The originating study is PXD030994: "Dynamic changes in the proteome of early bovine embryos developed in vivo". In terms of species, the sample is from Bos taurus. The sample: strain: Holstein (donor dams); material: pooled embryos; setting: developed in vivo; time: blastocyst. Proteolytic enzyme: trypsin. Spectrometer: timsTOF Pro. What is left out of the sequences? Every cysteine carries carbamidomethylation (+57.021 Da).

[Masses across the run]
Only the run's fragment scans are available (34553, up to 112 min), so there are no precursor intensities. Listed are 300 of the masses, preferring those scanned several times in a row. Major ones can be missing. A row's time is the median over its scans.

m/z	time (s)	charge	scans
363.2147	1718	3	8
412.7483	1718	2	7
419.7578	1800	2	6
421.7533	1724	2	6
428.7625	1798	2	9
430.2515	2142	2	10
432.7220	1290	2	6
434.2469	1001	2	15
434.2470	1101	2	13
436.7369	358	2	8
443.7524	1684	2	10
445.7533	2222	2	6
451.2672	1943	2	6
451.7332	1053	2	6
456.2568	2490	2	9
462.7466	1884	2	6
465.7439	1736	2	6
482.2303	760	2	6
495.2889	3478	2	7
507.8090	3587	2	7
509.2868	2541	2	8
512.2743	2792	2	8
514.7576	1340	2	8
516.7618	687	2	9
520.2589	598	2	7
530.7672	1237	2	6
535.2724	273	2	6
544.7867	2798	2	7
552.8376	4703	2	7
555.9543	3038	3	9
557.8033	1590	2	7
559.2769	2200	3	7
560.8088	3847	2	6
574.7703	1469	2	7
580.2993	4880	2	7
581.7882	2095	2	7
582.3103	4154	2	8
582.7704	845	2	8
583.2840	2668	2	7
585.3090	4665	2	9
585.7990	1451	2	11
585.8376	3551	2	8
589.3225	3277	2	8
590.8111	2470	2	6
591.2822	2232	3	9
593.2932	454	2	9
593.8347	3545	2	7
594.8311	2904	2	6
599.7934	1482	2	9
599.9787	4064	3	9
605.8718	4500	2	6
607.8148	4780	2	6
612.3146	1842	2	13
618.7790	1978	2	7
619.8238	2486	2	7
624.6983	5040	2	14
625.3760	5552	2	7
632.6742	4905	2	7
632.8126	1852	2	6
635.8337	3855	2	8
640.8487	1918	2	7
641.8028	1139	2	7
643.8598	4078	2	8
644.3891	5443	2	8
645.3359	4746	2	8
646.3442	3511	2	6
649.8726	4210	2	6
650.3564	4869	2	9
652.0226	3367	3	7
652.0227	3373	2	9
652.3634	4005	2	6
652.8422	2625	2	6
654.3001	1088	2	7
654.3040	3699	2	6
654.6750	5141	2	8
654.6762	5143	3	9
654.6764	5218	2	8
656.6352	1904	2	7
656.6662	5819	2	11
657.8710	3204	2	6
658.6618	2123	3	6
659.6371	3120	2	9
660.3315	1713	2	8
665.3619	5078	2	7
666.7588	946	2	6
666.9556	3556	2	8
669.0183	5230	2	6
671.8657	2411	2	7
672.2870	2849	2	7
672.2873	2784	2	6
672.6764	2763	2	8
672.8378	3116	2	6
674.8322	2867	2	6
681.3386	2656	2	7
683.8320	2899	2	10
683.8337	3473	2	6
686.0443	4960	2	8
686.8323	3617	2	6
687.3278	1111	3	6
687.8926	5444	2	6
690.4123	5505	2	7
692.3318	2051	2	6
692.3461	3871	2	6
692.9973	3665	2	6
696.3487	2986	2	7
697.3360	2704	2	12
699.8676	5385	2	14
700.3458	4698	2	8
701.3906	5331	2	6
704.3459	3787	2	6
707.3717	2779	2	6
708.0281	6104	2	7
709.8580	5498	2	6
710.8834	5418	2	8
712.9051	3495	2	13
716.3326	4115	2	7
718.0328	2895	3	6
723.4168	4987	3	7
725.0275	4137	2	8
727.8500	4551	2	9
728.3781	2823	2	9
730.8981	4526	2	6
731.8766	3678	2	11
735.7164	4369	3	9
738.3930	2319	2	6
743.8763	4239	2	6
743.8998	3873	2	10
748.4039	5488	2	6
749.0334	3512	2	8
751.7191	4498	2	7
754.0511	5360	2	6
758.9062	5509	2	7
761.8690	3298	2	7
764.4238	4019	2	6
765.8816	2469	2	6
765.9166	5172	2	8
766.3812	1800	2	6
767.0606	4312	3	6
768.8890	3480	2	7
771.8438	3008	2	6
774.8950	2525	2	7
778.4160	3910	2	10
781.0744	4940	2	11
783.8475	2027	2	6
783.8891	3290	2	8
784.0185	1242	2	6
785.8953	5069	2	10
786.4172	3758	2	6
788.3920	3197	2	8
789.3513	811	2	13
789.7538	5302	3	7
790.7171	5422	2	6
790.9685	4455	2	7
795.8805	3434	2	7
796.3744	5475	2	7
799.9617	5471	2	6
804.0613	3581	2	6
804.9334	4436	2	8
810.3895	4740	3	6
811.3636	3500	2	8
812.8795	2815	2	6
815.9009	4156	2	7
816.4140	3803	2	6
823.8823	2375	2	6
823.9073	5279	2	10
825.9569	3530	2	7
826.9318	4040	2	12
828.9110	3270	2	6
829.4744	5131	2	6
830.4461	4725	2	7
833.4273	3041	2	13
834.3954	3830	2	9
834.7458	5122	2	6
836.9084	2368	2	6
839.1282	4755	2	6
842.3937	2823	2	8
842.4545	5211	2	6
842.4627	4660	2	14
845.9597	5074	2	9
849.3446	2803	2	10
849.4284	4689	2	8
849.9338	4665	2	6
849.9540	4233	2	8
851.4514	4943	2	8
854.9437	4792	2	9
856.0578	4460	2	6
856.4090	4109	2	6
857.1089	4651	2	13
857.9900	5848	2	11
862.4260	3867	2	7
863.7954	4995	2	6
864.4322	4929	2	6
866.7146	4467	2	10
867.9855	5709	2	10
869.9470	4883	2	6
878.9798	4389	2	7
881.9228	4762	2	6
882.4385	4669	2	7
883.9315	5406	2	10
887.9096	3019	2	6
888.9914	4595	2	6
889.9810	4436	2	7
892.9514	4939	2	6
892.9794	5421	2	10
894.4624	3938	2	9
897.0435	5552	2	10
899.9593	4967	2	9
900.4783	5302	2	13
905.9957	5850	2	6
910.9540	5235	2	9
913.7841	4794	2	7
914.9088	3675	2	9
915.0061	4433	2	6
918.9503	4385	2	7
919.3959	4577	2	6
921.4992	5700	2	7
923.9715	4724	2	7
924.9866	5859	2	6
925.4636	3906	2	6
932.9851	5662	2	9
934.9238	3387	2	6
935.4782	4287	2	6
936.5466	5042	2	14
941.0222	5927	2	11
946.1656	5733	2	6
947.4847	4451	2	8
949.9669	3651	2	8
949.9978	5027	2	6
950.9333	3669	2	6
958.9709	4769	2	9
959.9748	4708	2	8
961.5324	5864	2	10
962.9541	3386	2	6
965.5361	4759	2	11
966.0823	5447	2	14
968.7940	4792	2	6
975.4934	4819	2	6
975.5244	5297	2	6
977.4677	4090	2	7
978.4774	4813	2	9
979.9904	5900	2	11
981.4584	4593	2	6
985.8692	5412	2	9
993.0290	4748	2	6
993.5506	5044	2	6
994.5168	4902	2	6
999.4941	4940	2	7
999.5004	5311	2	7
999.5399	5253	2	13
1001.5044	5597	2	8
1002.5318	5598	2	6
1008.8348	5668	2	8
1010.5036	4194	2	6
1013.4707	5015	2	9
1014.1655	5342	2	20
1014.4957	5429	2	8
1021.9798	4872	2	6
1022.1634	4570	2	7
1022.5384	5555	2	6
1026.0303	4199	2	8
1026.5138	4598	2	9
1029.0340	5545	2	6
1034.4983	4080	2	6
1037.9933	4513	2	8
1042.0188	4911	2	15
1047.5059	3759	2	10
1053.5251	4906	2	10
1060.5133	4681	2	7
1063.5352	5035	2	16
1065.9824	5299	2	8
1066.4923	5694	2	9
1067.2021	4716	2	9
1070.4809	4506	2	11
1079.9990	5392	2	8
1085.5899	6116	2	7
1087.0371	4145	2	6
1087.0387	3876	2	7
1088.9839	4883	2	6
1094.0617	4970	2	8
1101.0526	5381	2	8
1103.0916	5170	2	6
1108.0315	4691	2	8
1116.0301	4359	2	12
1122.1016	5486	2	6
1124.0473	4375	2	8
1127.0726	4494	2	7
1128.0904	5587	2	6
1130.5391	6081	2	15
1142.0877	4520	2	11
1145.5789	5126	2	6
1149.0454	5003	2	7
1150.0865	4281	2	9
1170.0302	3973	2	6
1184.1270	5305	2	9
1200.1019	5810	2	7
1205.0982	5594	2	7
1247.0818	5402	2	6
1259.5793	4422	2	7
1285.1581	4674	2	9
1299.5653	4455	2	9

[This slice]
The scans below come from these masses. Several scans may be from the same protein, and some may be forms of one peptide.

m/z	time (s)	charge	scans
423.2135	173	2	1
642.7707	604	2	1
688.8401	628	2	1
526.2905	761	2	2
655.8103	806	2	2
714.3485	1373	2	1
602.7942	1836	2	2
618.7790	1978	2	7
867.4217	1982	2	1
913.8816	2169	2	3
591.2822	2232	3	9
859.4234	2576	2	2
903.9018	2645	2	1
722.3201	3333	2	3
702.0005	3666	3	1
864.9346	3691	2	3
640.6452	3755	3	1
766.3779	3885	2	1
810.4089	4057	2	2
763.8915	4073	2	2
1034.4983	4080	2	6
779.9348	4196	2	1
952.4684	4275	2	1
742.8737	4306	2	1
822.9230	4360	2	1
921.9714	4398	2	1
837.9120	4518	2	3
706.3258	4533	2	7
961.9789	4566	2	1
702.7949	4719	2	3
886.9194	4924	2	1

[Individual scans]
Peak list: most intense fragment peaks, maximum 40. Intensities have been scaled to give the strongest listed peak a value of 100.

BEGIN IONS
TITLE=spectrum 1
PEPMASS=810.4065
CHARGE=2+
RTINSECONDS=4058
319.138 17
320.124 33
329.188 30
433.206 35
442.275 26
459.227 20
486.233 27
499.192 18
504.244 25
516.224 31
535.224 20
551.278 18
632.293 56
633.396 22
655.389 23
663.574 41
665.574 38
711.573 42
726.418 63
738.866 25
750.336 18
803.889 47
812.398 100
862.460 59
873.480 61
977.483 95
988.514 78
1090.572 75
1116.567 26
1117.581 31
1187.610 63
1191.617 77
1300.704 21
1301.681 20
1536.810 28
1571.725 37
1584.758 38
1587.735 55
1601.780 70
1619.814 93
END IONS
Peak assignments:
329.188,y3 +GPR
442.275,y4 +L
655.389,y6 +VN
726.418,y7 +A
873.480,y8 +F
988.514,y9 +D
1116.567,y10 +Q
1187.610,y11 +A
1300.704,y12 +L
320.124,b3 +M(ox)TA
433.206,b4 +L
504.244,b5 +A
632.293,b6 +Q
486.233,b5-H2O
1619.814,p
Best match: M(ox)TALAQDFAVNLGPR
Match confidence: very strong
Protein: Carnitine O-palmitoyltransferase 1, muscle isoform (CPT1A, A0A3Q1M507)

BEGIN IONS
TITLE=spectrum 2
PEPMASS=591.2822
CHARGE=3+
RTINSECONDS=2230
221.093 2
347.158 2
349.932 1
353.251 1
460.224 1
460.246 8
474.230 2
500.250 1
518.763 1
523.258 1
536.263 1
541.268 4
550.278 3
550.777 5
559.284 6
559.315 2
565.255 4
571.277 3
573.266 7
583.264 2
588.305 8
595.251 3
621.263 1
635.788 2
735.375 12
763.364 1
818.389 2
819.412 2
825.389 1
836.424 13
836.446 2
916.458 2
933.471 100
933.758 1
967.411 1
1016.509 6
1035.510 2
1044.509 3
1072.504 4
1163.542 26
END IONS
Peak assignments: none
Best match: not identified

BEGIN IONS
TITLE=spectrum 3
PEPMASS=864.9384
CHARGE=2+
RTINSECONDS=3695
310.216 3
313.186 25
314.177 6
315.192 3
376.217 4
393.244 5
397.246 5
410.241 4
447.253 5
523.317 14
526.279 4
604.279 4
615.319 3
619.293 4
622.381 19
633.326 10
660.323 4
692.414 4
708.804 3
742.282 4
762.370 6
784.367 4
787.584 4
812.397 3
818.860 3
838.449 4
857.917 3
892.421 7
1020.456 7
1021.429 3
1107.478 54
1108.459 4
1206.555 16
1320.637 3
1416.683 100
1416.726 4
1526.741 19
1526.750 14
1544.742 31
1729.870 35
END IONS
Peak assignments:
376.217,y3 +QTK
447.253,y4 +A
633.326,y5 +W
762.370,y6 +E
1020.456,y8 +EE
1107.478,y9 +S
1206.555,y10 +V
660.323,y11++ +I
1416.683,y12 +P
1544.742,y13 +Q
313.186,b3 +ALQ
410.241,b4 +P
523.317,b5 +I
622.381,b6 +V
838.449,b8 +SE
615.319,y5-H2O
1526.750,y13-H2O
526.279,PIVSE internal
Best match: ALQPIVSEEEWAQTK
Match confidence: very strong
Protein: Carnitine O-acetyltransferase (CRAT, Q08DN5)

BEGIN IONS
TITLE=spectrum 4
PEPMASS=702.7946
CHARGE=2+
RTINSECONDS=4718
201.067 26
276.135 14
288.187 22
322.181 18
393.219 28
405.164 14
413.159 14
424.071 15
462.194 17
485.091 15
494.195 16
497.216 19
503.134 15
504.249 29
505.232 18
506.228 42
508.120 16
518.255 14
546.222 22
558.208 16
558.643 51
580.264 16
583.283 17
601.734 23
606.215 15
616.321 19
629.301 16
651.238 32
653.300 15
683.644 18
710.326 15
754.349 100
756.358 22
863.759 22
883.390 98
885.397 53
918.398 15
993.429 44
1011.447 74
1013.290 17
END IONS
Peak assignments:
322.181,y2 +FR
393.219,y3 +A
653.300,y5 +ME
754.349,y6 +T
883.390,y7 +E
1011.447,y8 +Q
506.228,y8++
651.238,b5
504.249,y4-H2O
505.232,y4-NH3
993.429,y8-H2O
Best match: DMFQETMEAFR
Match confidence: very strong
Protein: Myosin-9 (MYH9, F1MQ37)

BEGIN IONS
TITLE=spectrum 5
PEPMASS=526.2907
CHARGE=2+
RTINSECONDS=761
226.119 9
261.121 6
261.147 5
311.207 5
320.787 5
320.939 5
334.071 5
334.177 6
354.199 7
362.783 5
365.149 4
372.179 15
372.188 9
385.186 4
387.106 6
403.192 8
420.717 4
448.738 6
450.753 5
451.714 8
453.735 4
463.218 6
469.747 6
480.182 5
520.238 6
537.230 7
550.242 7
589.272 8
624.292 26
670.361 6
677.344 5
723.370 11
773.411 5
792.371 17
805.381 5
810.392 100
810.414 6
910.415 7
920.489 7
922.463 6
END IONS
Peak assignments:
624.292,y5
723.370,y6 +V
810.392,y7 +S
469.747,y8++ +K
372.188,y3-H2O
520.238,y4-NH3
920.489,y8-H2O
311.207,b3-H2O
773.411,b7-H2O
334.177,VSF internal
463.218,VSFE internal
Best match: LKSVSFENK
Match confidence: very strong
Protein: Zona pellucida sperm-binding protein 2 (ZP2, Q9BH10)

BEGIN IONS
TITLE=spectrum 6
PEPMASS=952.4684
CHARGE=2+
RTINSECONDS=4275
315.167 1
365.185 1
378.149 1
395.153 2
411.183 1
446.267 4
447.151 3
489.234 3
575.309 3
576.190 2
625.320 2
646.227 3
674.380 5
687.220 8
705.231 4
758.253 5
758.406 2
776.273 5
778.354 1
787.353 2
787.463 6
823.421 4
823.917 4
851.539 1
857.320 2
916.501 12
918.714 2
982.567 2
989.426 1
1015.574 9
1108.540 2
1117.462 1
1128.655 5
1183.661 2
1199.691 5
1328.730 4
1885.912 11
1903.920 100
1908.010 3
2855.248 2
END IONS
Peak assignments:
446.267,y4
575.309,y5 +E
674.380,y6 +V
787.463,y7 +L
916.501,y8 +E
1015.574,y9 +V
1128.655,y10 +I
1199.691,y11 +A
1328.730,y12 +E
823.421,y15++ +MGE
447.151,b4
576.190,b5 +E
705.231,b6 +E
776.273,b7 +A
1117.462,b10 +IVE
687.220,b6-H2O
758.253,b7-H2O
1903.920,p
823.917,y15++ 13C
Best match: EEMGEEAIVELVENGKK
Match confidence: very strong
Protein: Myosin-9 (MYH9, F1MQ37)

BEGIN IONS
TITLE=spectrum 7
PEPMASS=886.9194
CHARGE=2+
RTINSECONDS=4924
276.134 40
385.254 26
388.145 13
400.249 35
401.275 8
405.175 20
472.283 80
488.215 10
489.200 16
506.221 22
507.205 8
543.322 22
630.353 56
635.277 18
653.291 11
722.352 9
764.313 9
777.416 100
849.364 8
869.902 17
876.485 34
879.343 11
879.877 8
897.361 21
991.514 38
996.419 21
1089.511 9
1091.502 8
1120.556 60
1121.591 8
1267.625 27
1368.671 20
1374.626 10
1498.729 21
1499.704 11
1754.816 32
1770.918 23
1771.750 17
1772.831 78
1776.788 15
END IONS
Peak assignments:
385.254,y3 +PLR
472.283,y4 +S
543.322,y5 +A
630.353,y6 +S
777.416,y7 +F
876.485,y8 +V
991.514,y9 +D
1120.556,y10 +E
1267.625,y11 +F
1368.671,y12 +T
276.134,b2 +FQ
405.175,b3 +E
506.221,b4 +T
653.291,b5 +F
897.361,b7 +ED
996.419,b8 +V
388.145,b3-NH3
488.215,b4-H2O
489.200,b4-NH3
635.277,b5-H2O
764.313,b6-H2O
879.343,b7-H2O
1772.831,p
507.205,ETFE internal
Best match: FQETFEDVFSASPLR
Match confidence: very strong
Protein: Tartrate-resistant acid phosphatase type 5 (ACP5, E1B8A0)

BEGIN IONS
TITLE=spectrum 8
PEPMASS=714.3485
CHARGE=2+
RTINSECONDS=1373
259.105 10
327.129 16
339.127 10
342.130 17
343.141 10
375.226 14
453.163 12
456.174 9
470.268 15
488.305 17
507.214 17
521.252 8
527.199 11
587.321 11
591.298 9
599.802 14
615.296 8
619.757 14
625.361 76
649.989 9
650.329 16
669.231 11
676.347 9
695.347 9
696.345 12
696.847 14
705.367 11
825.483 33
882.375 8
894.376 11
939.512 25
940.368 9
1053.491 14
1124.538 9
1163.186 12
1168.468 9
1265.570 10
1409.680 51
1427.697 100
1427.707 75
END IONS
Peak assignments:
375.226,y3 +EVK
488.305,y4 +I
625.361,y5 +H
825.483,y7 +TV
939.512,y8 +N
470.268,y8++
1053.491,b9
342.130,b3-H2O
1427.697,p
Best match: ETEENTVHIEVK
Match confidence: strong
Protein: Eukaryotic translation initiation factor 5B (EIF5B, A0AAA9TJ63)

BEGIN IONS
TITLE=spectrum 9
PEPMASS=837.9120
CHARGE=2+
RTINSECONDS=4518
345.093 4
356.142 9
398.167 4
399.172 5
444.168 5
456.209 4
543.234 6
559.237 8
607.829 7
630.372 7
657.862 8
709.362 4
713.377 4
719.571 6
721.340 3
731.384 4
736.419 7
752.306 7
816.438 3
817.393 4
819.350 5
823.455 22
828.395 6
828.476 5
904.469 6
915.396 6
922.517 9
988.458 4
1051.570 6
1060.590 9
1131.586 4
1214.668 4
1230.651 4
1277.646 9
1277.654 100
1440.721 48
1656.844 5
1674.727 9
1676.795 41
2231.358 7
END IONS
Peak assignments:
1277.654,y10
1440.721,y11 +Y
398.167,b3 +FSY
Best match: FSYIDLDKELEFR
Match confidence: weak
Protein: Vacuolar protein sorting-associated protein 8 homolog (VPS8, A0A3Q1MA47), if the peptide is right

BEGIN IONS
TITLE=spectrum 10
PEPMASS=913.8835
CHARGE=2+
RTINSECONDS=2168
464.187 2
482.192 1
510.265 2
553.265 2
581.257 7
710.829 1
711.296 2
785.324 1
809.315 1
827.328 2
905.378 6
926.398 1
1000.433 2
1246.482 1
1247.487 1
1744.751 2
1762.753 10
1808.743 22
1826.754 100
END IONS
Peak assignments:
510.265,y4
1000.433,y8
1246.482,y10 +MD
785.324,y13++ +SHV
482.192,b4
581.257,b5 +V
827.328,b7 +MD
926.398,b8 +V
464.187,b4-H2O
809.315,b7-H2O
553.265,a5
905.378,p-NH3++
1826.754,p
1247.487,y10 13C
Best match: EQSHVMDVM(ox)EDSFTR
Match confidence: strong
Protein: Clusterin (CLU, P17697)

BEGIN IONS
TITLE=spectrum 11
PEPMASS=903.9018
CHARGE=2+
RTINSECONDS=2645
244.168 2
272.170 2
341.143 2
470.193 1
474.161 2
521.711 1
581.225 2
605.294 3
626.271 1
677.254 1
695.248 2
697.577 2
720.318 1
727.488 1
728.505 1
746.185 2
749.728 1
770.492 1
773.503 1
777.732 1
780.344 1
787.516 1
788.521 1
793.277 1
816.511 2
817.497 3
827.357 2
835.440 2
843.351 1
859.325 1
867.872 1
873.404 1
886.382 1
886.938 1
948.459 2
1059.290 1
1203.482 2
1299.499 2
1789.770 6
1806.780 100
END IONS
Peak assignments:
272.170,y2 +PR
605.294,y5 +DAF
948.459,y8 +TEI
341.143,b4
470.193,b5 +E
859.325,b8 +QNM(ox)
581.225,b6-NH3
695.248,b7-NH3
1299.499,b12-H2O
1806.780,p
Best match: GPGEEQNM(ox)TEIDAFPR
Match confidence: strong
Protein: Caspase-6 (CASP6, Q3T0P5)

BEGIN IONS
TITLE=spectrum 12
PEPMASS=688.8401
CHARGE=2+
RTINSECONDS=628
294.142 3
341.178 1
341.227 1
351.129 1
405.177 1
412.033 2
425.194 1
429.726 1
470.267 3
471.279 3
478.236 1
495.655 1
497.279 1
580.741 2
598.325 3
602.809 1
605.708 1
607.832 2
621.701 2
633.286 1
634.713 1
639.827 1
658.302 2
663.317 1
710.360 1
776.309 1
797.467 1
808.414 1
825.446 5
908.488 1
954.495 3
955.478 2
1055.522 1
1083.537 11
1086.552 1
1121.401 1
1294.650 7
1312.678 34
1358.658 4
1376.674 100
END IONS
Peak assignments:
294.142,y2 +M(ox)K
341.227,b3 +RAL
470.267,b4 +E
598.325,b5 +Q
825.446,b7 +QV
954.495,b8 +E
1083.537,b9 +E
405.177,y3-H2O
633.286,y5-H2O
808.414,b7-NH3
1376.674,p
Best match: RALEQQVEEM(ox)K
Match confidence: strong
Protein: Myosin-9 (MYH9, F1MQ37)

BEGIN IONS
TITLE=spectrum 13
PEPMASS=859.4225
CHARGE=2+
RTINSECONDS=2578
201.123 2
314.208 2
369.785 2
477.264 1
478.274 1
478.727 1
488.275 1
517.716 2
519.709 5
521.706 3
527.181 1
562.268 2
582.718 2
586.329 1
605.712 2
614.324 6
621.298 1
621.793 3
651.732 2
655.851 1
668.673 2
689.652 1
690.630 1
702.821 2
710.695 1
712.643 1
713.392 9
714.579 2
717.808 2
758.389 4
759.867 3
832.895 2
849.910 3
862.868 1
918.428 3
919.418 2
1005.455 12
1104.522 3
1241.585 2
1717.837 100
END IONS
Peak assignments:
562.268,y5
758.389,y7 +PV
918.428,y8 +C
1005.455,y9 +S
1104.522,y10 +V
1241.585,y11 +H
621.298,y11++
702.821,y12++ +Y
201.123,b2 +TV
314.208,b3 +L
477.264,b4 +Y
614.324,b5 +H
713.392,b6 +V
586.329,a5
1717.837,p
Best match: TVLYHVSCPVMQAGR
Match confidence: very strong
Protein: Zona pellucida sperm-binding protein 2 (ZP2, Q9BH10)

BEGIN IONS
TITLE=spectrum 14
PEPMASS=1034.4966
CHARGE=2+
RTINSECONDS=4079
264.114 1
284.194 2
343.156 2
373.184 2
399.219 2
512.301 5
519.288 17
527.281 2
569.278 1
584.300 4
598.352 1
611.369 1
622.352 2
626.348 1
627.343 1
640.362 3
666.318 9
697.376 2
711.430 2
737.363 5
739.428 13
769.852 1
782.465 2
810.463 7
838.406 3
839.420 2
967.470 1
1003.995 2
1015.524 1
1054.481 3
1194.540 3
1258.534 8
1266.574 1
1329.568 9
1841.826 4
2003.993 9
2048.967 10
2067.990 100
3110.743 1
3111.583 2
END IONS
Peak assignments:
519.288,y5
666.318,y6 +M(ox)
737.363,y7 +A
838.406,y8 +T
1054.481,y10 +SE
1258.534,y12 +GM(ox)
1329.568,y13 +A
1841.826,y18
284.194,b3 +IIG
512.301,b5 +LD
640.362,b6 +Q
739.428,b7 +V
810.463,b8 +A
1194.540,y12-CH4SO
769.852,y15-H2O++
622.352,b6-H2O
711.430,a7
782.465,a8
2067.990,p
343.156,DQV internal
373.184,PGAF internal
399.219,IGLD internal
Best match: IIGLDQVAGM(ox)SETAM(ox)PGAFK
Match confidence: very strong
Protein: Myosin-9 (MYH9, F1MQ37)

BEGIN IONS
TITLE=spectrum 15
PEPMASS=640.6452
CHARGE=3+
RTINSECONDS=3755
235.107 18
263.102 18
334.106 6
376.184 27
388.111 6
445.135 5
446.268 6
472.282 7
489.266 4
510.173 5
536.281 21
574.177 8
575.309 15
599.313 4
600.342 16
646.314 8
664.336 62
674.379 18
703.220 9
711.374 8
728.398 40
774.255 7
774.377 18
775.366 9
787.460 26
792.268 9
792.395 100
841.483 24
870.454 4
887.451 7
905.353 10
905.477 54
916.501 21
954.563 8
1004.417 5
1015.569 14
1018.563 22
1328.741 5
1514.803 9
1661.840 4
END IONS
Compared with scan 6, this peptide measures about 15.99 Da heavier. The peaks in common include scan 6's y4, y5, y6, y7, y8, y9 and y12. Shifted by that mass: scan 6's b7 to 792.268.
Peak assignments:
446.268,y4
575.309,y5 +E
674.379,y6 +V
787.460,y7 +L
916.501,y8 +E
1015.569,y9 +V
600.342,y11++ +AI
1328.741,y12 +E
1514.803,y14 +GE
1661.840,y15 +M(ox)
792.268,b7
905.353,b8 +I
1004.417,b9 +V
388.111,b3-H2O
445.135,b4-H2O
574.177,b5-H2O
703.220,b6-H2O
774.255,b7-H2O
334.106,EM(ox)G internal
Best match: EEM(ox)GEEAIVELVENGKK
Match confidence: very strong
Protein: Myosin-9 (MYH9, F1MQ37)
Probable second peptide in the scan: DFLLQQTM(ox)LR [z=2] - b2 263.102, b3 376.184, b4 489.266, y4 536.281, y5 664.336, y6 792.395, y7 905.477, y8 1018.563

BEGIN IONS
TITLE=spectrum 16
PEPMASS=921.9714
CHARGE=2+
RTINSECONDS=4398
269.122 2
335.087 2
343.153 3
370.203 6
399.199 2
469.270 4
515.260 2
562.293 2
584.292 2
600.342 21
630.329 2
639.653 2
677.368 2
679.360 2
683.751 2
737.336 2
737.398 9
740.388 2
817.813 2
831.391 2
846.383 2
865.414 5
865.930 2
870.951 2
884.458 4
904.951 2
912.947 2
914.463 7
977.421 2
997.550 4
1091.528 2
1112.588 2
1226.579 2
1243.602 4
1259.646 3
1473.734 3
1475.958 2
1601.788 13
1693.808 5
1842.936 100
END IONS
Peak assignments:
600.342,y5
737.398,y6 +H
884.458,y7 +F
997.550,y8 +L
1112.588,y9 +D
1259.646,y10 +F
630.329,y10++
1473.734,y12 +VD
1601.788,y13 +Q
865.414,y14++ +Q
370.203,b3 +IQQ
469.270,b4 +V
584.292,b5 +D
846.383,b7 +FD
1243.602,b10 +LFH
1226.579,b10-NH3
912.947,p-H2O++
1842.936,p
Best match: IQQVDFDLFHPSLQR
Match confidence: very strong
Protein: NADH dehydrogenase (ubiquinone) complex I, assembly factor 6 (NDUFAF6, A7YVD7)

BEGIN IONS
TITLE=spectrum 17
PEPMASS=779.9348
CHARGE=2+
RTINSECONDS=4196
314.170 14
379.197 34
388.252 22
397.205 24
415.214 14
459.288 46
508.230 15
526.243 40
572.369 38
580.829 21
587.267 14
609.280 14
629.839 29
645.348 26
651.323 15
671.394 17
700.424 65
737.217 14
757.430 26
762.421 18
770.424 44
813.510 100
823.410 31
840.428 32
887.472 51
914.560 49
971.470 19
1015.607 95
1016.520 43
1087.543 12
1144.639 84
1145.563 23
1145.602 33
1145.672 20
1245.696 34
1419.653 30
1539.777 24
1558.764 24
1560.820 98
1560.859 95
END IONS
Peak assignments:
388.252,y3 +QLK
459.288,y4 +A
572.369,y5 +L
700.424,y6 +Q
813.510,y7 +L
914.560,y8 +T
1015.607,y9 +T
1144.639,y10 +E
1245.696,y11 +T
314.170,b3 +EAL
415.214,b4 +T
397.205,b4-H2O
526.243,b5-H2O
Best match: EALTETTLQLAQLK
Match confidence: very strong
Protein: Protein phosphatase 1 regulatory subunit (PPP1R12C, A0A3Q1LWP2)

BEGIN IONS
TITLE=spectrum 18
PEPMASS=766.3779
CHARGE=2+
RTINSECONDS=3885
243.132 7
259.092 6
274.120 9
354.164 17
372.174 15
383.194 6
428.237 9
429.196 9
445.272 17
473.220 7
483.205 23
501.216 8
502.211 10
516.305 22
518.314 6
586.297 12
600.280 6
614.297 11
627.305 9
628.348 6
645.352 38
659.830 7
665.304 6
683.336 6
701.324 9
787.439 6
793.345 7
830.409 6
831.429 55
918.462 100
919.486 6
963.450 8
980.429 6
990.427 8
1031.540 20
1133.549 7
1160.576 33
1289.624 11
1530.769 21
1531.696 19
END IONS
Peak assignments:
445.272,y4
516.305,y5 +A
645.352,y6 +E
831.429,y7 +W
918.462,y8 +S
1031.540,y9 +L
1160.576,y10 +E
1289.624,y11 +E
243.132,b2 +EL
372.174,b3 +E
501.216,b4 +E
614.297,b5 +L
701.324,b6 +S
354.164,b3-H2O
483.205,b4-H2O
473.220,a4
259.092,EE internal
Best match: ELEELSWEAQGIK
Match confidence: very strong
Protein: Eukaryotic translation initiation factor 5B (EIF5B, A0AAA9TJ63)

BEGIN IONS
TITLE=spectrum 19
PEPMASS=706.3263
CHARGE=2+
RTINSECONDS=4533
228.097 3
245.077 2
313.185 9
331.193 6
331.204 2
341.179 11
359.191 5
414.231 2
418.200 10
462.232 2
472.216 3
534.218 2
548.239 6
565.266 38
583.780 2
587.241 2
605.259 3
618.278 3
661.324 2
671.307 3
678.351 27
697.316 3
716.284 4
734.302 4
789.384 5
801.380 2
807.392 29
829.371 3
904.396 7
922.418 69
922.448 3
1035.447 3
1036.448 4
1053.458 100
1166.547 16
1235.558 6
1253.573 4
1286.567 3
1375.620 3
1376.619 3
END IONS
Peak assignments:
418.200,y3 +QDR
565.266,y4 +F
678.351,y5 +L
807.392,y6 +E
922.418,y7 +D
1053.458,y8 +M
1166.547,y9 +I
583.780,y9++
1253.573,y10 +S
359.191,b4
605.259,b6 +MD
734.302,b7 +E
548.239,y4-NH3
661.324,y5-NH3
789.384,y6-H2O
904.396,y7-H2O
1035.447,y8-H2O
1036.448,y8-NH3
1235.558,y10-H2O
618.278,y10-H2O++
228.097,b3-H2O
341.179,b4-H2O
472.216,b5-H2O
587.241,b6-H2O
716.284,b7-H2O
829.371,b8-H2O
331.193,a4
697.316,p-H2O++
245.077,DE internal
Best match: ASSIMDELFQDR
Match confidence: very strong
Protein: Clusterin (CLU, P17697)

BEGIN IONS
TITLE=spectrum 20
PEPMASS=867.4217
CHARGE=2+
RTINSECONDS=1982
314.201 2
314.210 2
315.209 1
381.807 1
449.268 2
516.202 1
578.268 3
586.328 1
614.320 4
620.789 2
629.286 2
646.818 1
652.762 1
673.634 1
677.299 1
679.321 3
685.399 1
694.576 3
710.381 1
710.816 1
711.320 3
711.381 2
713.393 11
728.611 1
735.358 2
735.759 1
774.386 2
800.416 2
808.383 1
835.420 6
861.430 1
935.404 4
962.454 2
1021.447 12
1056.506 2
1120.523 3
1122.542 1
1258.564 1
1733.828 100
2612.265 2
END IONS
Relative to scan 13, the neutral mass is about 16.00 Da heavier. The peaks in common include that scan's b3, b5 and b6. Shifted by that mass, divided by the ion's charge: that scan's y5 to 578.268, y7 to 774.386, y9 to 1021.447, y10 to 1120.523, y11++ to 629.286.
Peak assignments:
578.268,y5
774.386,y7 +PV
1021.447,y9 +SC
1120.523,y10 +V
629.286,y11++ +H
710.816,y12++ +Y
314.210,b3 +TVL
614.320,b5 +YH
713.393,b6 +V
800.416,b7 +S
620.789,y11-NH3++
808.383,y14-NH3++
586.328,a5
685.399,a6
835.420,p-CH4SO++
1733.828,p
Best match: TVLYHVSCPVM(ox)QAGR
Match confidence: very strong
Protein: Zona pellucida sperm-binding protein 2 (ZP2, Q9BH10)

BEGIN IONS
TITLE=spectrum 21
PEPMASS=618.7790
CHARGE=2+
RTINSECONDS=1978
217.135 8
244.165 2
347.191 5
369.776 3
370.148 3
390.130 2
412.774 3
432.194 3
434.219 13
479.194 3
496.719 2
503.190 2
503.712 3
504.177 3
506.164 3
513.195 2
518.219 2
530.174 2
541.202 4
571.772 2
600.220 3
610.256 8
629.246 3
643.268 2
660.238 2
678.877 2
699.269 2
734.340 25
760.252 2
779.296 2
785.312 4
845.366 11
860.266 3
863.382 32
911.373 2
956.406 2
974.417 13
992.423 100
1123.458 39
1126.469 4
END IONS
Peak assignments:
347.191,y3 +AEK
434.219,y4 +S
734.340,y6 +NW
863.382,y7 +E
432.194,y7++
992.423,y8 +E
496.719,y8++
1123.458,y9 +M
845.366,y7-H2O
974.417,y8-H2O
600.220,b5-NH3
785.312,b6-H2O
217.135,a2
610.256,p-NH3++
390.130,MEE internal
Best match: LMEENWSAEK
Match confidence: very strong
Protein: Zona pellucida sperm-binding protein 3 (ZP3, P48830)

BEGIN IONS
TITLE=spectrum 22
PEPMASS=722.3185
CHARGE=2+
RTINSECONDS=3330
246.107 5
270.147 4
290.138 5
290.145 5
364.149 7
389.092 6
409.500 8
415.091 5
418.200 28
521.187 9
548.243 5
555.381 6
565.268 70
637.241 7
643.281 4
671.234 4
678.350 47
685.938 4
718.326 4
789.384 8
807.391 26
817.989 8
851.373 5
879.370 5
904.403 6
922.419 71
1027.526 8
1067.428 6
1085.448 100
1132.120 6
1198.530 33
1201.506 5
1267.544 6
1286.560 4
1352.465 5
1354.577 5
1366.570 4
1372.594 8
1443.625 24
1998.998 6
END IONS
Against scan 19, the neutral mass is about 31.98 Da heavier. Recurring here: scan 19's y3, y4, y5, y6 and y7. Shifted by that mass: that scan's b6 to 637.241, y8 to 1085.448, y9 to 1198.530.
Peak assignments:
290.145,y2 +DR
418.200,y3 +Q
565.268,y4 +F
678.350,y5 +L
807.391,y6 +E
922.419,y7 +D
1085.448,y8 +M(diox)
1198.530,y9 +I
643.281,y10++ +S
1372.594,y11 +S
246.107,b3 +ASS
637.241,b6 +IM(diox)D
879.370,b8 +EL
548.243,y4-NH3
789.384,y6-H2O
904.403,y7-H2O
1067.428,y8-H2O
1267.544,y10-H2O
1354.577,y11-H2O
851.373,a8
1443.625,p
364.149,SIM(diox) internal
521.187,IM(diox)DE internal
Best match: ASSIM(diox)DELFQDR
Match confidence: strong
Protein: Clusterin (CLU, P17697)

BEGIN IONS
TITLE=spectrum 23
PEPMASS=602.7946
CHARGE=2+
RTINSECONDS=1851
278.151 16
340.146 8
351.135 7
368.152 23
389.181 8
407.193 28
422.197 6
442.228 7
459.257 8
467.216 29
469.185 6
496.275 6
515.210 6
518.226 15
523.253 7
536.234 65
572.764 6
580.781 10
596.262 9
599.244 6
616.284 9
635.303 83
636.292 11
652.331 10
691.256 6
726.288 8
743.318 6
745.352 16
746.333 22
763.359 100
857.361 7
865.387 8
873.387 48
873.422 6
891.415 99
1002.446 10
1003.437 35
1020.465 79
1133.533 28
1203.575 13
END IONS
Peak assignments:
278.151,y2 +MK
407.193,y3 +E
536.234,y4 +E
635.303,y5 +V
763.359,y6 +Q
891.415,y7 +Q
1020.465,y8 +E
1133.533,y9 +L
442.228,b4
389.181,y3-H2O
518.226,y4-H2O
745.352,y6-H2O
746.333,y6-NH3
1002.446,y8-H2O
1003.437,y8-NH3
652.331,b6-NH3
Best match: ALEQQVEEMK
Match confidence: very strong
Protein: Myosin-9 (MYH9, F1MQ37)

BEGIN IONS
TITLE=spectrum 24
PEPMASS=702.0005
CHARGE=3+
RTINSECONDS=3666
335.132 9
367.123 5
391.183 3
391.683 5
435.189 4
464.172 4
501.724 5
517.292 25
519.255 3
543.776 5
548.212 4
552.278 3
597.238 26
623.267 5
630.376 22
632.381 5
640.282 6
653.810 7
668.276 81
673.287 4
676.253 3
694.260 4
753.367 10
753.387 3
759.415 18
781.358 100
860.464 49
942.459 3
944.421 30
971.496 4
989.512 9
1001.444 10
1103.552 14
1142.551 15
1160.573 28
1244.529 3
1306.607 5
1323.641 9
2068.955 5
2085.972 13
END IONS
Peak assignments:
517.292,y5
630.376,y6 +I
759.415,y7 +E
860.464,y8 +T
989.512,y9 +E
1103.552,y10 +N
552.278,y10++
1160.573,y11 +G
1323.641,y12 +Y
597.238,b5
668.276,b6 +A
781.358,b7 +I
391.183,b7++
944.421,b8 +Y
1001.444,b9 +G
1244.529,b11 +NE
673.287,b12++ +T
971.496,y9-H2O
1142.551,y11-H2O
1306.607,y12-NH3
653.810,y12-NH3++
640.282,a6
753.367,a7
335.132,YGN internal
464.172,YGNE internal
Best match: HIDCAAIYGNETEIGEALK
Match confidence: very strong
Protein: Aldo-keto reductase family 1 member A1 (AKR1A1, Q3ZCJ2)

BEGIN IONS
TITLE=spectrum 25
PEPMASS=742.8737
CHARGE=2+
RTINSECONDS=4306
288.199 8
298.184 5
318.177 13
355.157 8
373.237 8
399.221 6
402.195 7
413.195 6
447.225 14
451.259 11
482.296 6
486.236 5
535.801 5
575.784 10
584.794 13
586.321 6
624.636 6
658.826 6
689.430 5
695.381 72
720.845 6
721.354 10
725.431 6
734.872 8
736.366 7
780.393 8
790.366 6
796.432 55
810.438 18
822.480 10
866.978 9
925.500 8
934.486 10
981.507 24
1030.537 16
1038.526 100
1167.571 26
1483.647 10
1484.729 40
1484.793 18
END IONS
Peak assignments:
288.199,y2 +LR
451.259,y3 +Y
695.381,y5 +PF
796.432,y6 +T
981.507,y8 +GQ
1038.526,y9 +G
1167.571,y10 +E
318.177,b3 +LGF
447.225,b4 +E
790.366,b8
575.784,y10-NH3++
486.236,b5-H2O
Best match: LGFEGGQTPFYLR
Match confidence: very strong
Protein: Large ribosomal subunit protein uL15m (MRPL15, Q0VC21)

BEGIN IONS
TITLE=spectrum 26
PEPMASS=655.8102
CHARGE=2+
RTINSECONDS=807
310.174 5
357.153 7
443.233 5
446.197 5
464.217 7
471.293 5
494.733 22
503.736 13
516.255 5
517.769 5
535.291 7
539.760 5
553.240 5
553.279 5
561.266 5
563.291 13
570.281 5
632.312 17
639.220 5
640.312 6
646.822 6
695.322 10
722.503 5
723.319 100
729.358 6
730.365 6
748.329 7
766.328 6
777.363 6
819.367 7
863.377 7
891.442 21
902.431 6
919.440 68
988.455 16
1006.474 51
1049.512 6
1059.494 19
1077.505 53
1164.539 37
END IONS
Peak assignments:
748.329,y7
464.217,b5
563.291,b6 +V
723.319,b7 +C
919.440,b9 +PV
1006.474,b10 +S
503.736,b10++
1077.505,b11 +A
1164.539,b12 +S
570.281,y6-H2O
988.455,b10-H2O
494.733,b10-H2O++
1059.494,b11-H2O
535.291,a6
695.322,a7
891.442,a9
1049.512,a11
553.279,PVCPV internal
640.312,PVCPVS internal
Best match: AASHPVCPVSASQ
Match confidence: very strong
Protein: Zona pellucida sperm-binding protein 3 (ZP3, P48830)

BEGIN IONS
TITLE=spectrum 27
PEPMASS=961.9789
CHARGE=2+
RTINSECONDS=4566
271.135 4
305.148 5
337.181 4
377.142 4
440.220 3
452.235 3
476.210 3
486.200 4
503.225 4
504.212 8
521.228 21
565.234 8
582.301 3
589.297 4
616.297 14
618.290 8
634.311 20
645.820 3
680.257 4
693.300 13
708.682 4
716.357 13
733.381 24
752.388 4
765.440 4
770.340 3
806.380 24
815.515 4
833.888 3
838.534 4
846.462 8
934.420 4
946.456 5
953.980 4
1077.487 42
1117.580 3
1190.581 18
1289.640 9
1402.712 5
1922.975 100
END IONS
Peak assignments:
565.234,y4
693.300,y5 +Q
806.380,y6 +I
1077.487,y9 +DGV
1190.581,y10 +L
1289.640,y11 +V
1402.712,y12 +L
521.228,b5
634.311,b6 +L
733.381,b7 +V
846.462,b8 +L
1117.580,b11 +DGV
503.225,b5-H2O
504.212,b5-NH3
616.297,b6-H2O
716.357,b7-NH3
271.135,GNV internal
Best match: SYGNVLVLDGVIQCTER
Match confidence: strong
Protein: Spermidine synthase (SRM, E1BM12)

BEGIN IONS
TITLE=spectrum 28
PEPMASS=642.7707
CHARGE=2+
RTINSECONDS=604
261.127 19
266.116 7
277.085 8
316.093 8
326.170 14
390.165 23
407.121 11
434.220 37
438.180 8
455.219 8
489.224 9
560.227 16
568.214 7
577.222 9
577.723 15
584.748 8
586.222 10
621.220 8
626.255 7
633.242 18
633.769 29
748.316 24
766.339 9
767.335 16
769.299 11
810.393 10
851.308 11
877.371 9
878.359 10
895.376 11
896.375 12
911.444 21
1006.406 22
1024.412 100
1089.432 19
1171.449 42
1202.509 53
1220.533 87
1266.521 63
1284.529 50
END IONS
Peak assignments:
434.220,y4
766.339,y6 +NW(diox)
895.376,y7 +E
1024.412,y8 +E
1171.449,y9 +M(ox)
586.222,y9++
261.127,b2 +LM(ox)
390.165,b3 +E
633.242,b5 +EN
851.308,b6 +W(diox)
748.316,y6-H2O
877.371,y7-H2O
878.359,y7-NH3
1006.406,y8-H2O
577.222,y9-H2O++
577.723,y9-NH3++
326.170,b3-CH4SO
633.769,p-H2O++
1284.529,p
277.085,M(ox)E internal
896.375,y7 13C
Best match: LM(ox)EENW(diox)SAEK
Match confidence: strong
Protein: Zona pellucida sperm-binding protein 3 (ZP3, P48830)

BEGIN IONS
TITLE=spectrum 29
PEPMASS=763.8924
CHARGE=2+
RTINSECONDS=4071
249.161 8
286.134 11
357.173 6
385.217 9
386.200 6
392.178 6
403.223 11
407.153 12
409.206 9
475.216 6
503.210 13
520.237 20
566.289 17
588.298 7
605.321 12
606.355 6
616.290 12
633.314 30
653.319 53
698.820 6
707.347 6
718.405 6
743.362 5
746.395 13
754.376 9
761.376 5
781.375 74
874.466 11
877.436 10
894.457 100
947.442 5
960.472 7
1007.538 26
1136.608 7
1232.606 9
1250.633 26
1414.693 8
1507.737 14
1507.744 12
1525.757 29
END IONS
Peak assignments:
403.223,y3 +QQK
566.289,y4 +Y
653.319,y5 +S
781.375,y6 +Q
894.457,y7 +L
1007.538,y8 +L
1250.633,y10 +DQ
707.347,y11++ +Y
392.178,b3 +LYD
520.237,b4 +Q
633.314,b5 +L
746.395,b6 +L
874.466,b7 +Q
385.217,y3-H2O
386.200,y3-NH3
877.436,y7-NH3
1232.606,y10-H2O
698.820,y11-NH3++
503.210,b4-NH3
616.290,b5-NH3
249.161,a2
605.321,a5
718.405,a6
357.173,DQL internal
407.153,YDQ internal
Best match: LYDQLLQSYQQK
Match confidence: very strong
Protein: Clusterin (CLU, P17697)

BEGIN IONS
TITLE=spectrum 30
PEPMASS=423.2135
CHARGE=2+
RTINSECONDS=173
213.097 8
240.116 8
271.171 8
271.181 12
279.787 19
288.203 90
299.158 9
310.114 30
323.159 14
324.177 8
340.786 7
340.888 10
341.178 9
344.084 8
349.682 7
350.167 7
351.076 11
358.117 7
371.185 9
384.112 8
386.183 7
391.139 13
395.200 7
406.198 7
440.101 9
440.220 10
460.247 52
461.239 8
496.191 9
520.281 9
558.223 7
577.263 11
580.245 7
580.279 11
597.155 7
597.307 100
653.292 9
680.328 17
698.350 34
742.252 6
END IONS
Peak assignments:
288.203,y2 +IR
460.247,y4 +GD
597.307,y5 +H
299.158,y5++
698.350,y6 +T
349.682,y6++
386.183,b3 +FTH
558.223,b5 +GD
271.181,y2-NH3
580.279,y5-NH3
213.097,b4-H2O++
653.292,b6-H2O
310.114,HGD internal
Best match: FTHGDIR
Match confidence: very strong
Protein: Junctional adhesion molecule A (F11R, Q9XT56)

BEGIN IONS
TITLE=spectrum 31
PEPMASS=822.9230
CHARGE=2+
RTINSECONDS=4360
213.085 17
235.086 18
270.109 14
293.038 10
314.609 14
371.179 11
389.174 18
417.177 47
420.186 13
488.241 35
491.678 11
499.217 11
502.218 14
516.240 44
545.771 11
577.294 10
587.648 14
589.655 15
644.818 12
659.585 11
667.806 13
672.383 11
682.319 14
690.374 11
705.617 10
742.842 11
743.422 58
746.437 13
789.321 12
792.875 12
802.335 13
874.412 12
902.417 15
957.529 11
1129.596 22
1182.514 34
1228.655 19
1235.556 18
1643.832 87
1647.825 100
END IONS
Peak assignments:
743.422,y7
1129.596,y11
1228.655,y12 +V
213.085,b2 +DP
270.109,b3 +G
417.177,b4 +F
516.240,b5 +V
902.417,b9
Best match: DPGFVGDTIPSAELVK
Match confidence: strong
Protein: Proteasome activator complex subunit 4 (PSME4, F1MKX4)

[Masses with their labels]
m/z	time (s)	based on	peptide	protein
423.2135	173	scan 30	FTHGDIR	F11R
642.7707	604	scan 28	LM(ox)EENW(diox)SAEK	ZP3
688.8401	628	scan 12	RALEQQVEEM(ox)K	MYH9
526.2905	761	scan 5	LKSVSFENK	ZP2
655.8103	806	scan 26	AASHPVCPVSASQ	ZP3
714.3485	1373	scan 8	ETEENTVHIEVK	EIF5B
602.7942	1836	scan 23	ALEQQVEEMK	MYH9
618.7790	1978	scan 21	LMEENWSAEK	ZP3
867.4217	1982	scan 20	TVLYHVSCPVM(ox)QAGR	ZP2
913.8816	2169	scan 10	EQSHVMDVM(ox)EDSFTR	CLU
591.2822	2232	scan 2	unassigned	-
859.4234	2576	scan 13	TVLYHVSCPVMQAGR	ZP2
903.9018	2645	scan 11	GPGEEQNM(ox)TEIDAFPR	CASP6
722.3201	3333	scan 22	ASSIM(diox)DELFQDR	CLU
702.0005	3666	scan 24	HIDCAAIYGNETEIGEALK	AKR1A1
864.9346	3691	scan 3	ALQPIVSEEEWAQTK	CRAT
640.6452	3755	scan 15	EEM(ox)GEEAIVELVENGKK	MYH9
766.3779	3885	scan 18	ELEELSWEAQGIK	EIF5B
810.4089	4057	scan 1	M(ox)TALAQDFAVNLGPR	CPT1A
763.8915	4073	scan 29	LYDQLLQSYQQK	CLU
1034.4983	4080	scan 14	IIGLDQVAGM(ox)SETAM(ox)PGAFK	MYH9
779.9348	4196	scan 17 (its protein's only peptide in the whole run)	EALTETTLQLAQLK	PPP1R12C (rests on one peptide)
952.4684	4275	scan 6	EEMGEEAIVELVENGKK	MYH9
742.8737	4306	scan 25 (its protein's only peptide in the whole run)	LGFEGGQTPFYLR	MRPL15 (rests on one peptide)
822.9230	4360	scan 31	DPGFVGDTIPSAELVK	PSME4
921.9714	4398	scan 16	IQQVDFDLFHPSLQR	NDUFAF6
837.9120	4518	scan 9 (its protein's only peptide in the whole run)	FSYIDLDKELEFR (uncertain)	VPS8, if the peptide is right (rests on one peptide)
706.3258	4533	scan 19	ASSIMDELFQDR	CLU
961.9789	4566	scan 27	SYGNVLVLDGVIQCTER	SRM
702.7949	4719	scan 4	DMFQETMEAFR	MYH9
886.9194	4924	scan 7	FQETFEDVFSASPLR	ACP5

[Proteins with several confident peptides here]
- Scans 4, 6, 12, 14, 15 and 23: 5 peptides of Myosin-9 (MYH9, F1MQ37). These scans cover residues 48-64, 317-327, 618-637 and 1528-1538 of its 1965 residues.
- Scans 5, 13 and 20: 2 peptides of Zona pellucida sperm-binding protein 2 (ZP2, Q9BH10). These scans cover residues 127-141 and 279-287 of its 713 residues.
- Scans 8 and 18: 2 peptides of Eukaryotic translation initiation factor 5B (EIF5B, A0AAA9TJ63). These scans cover residues 61-73 and 516-527 of its 1219 residues.
- Scans 10, 19, 22 and 29: 3 peptides of Clusterin (CLU, P17697). These scans cover residues 162-188 and 332-343 of its 439 residues.
- Scans 21, 26 and 28: 2 peptides of Zona pellucida sperm-binding protein 3 (ZP3, P48830). These scans cover residues 175-184 and 409-421 of its 421 residues.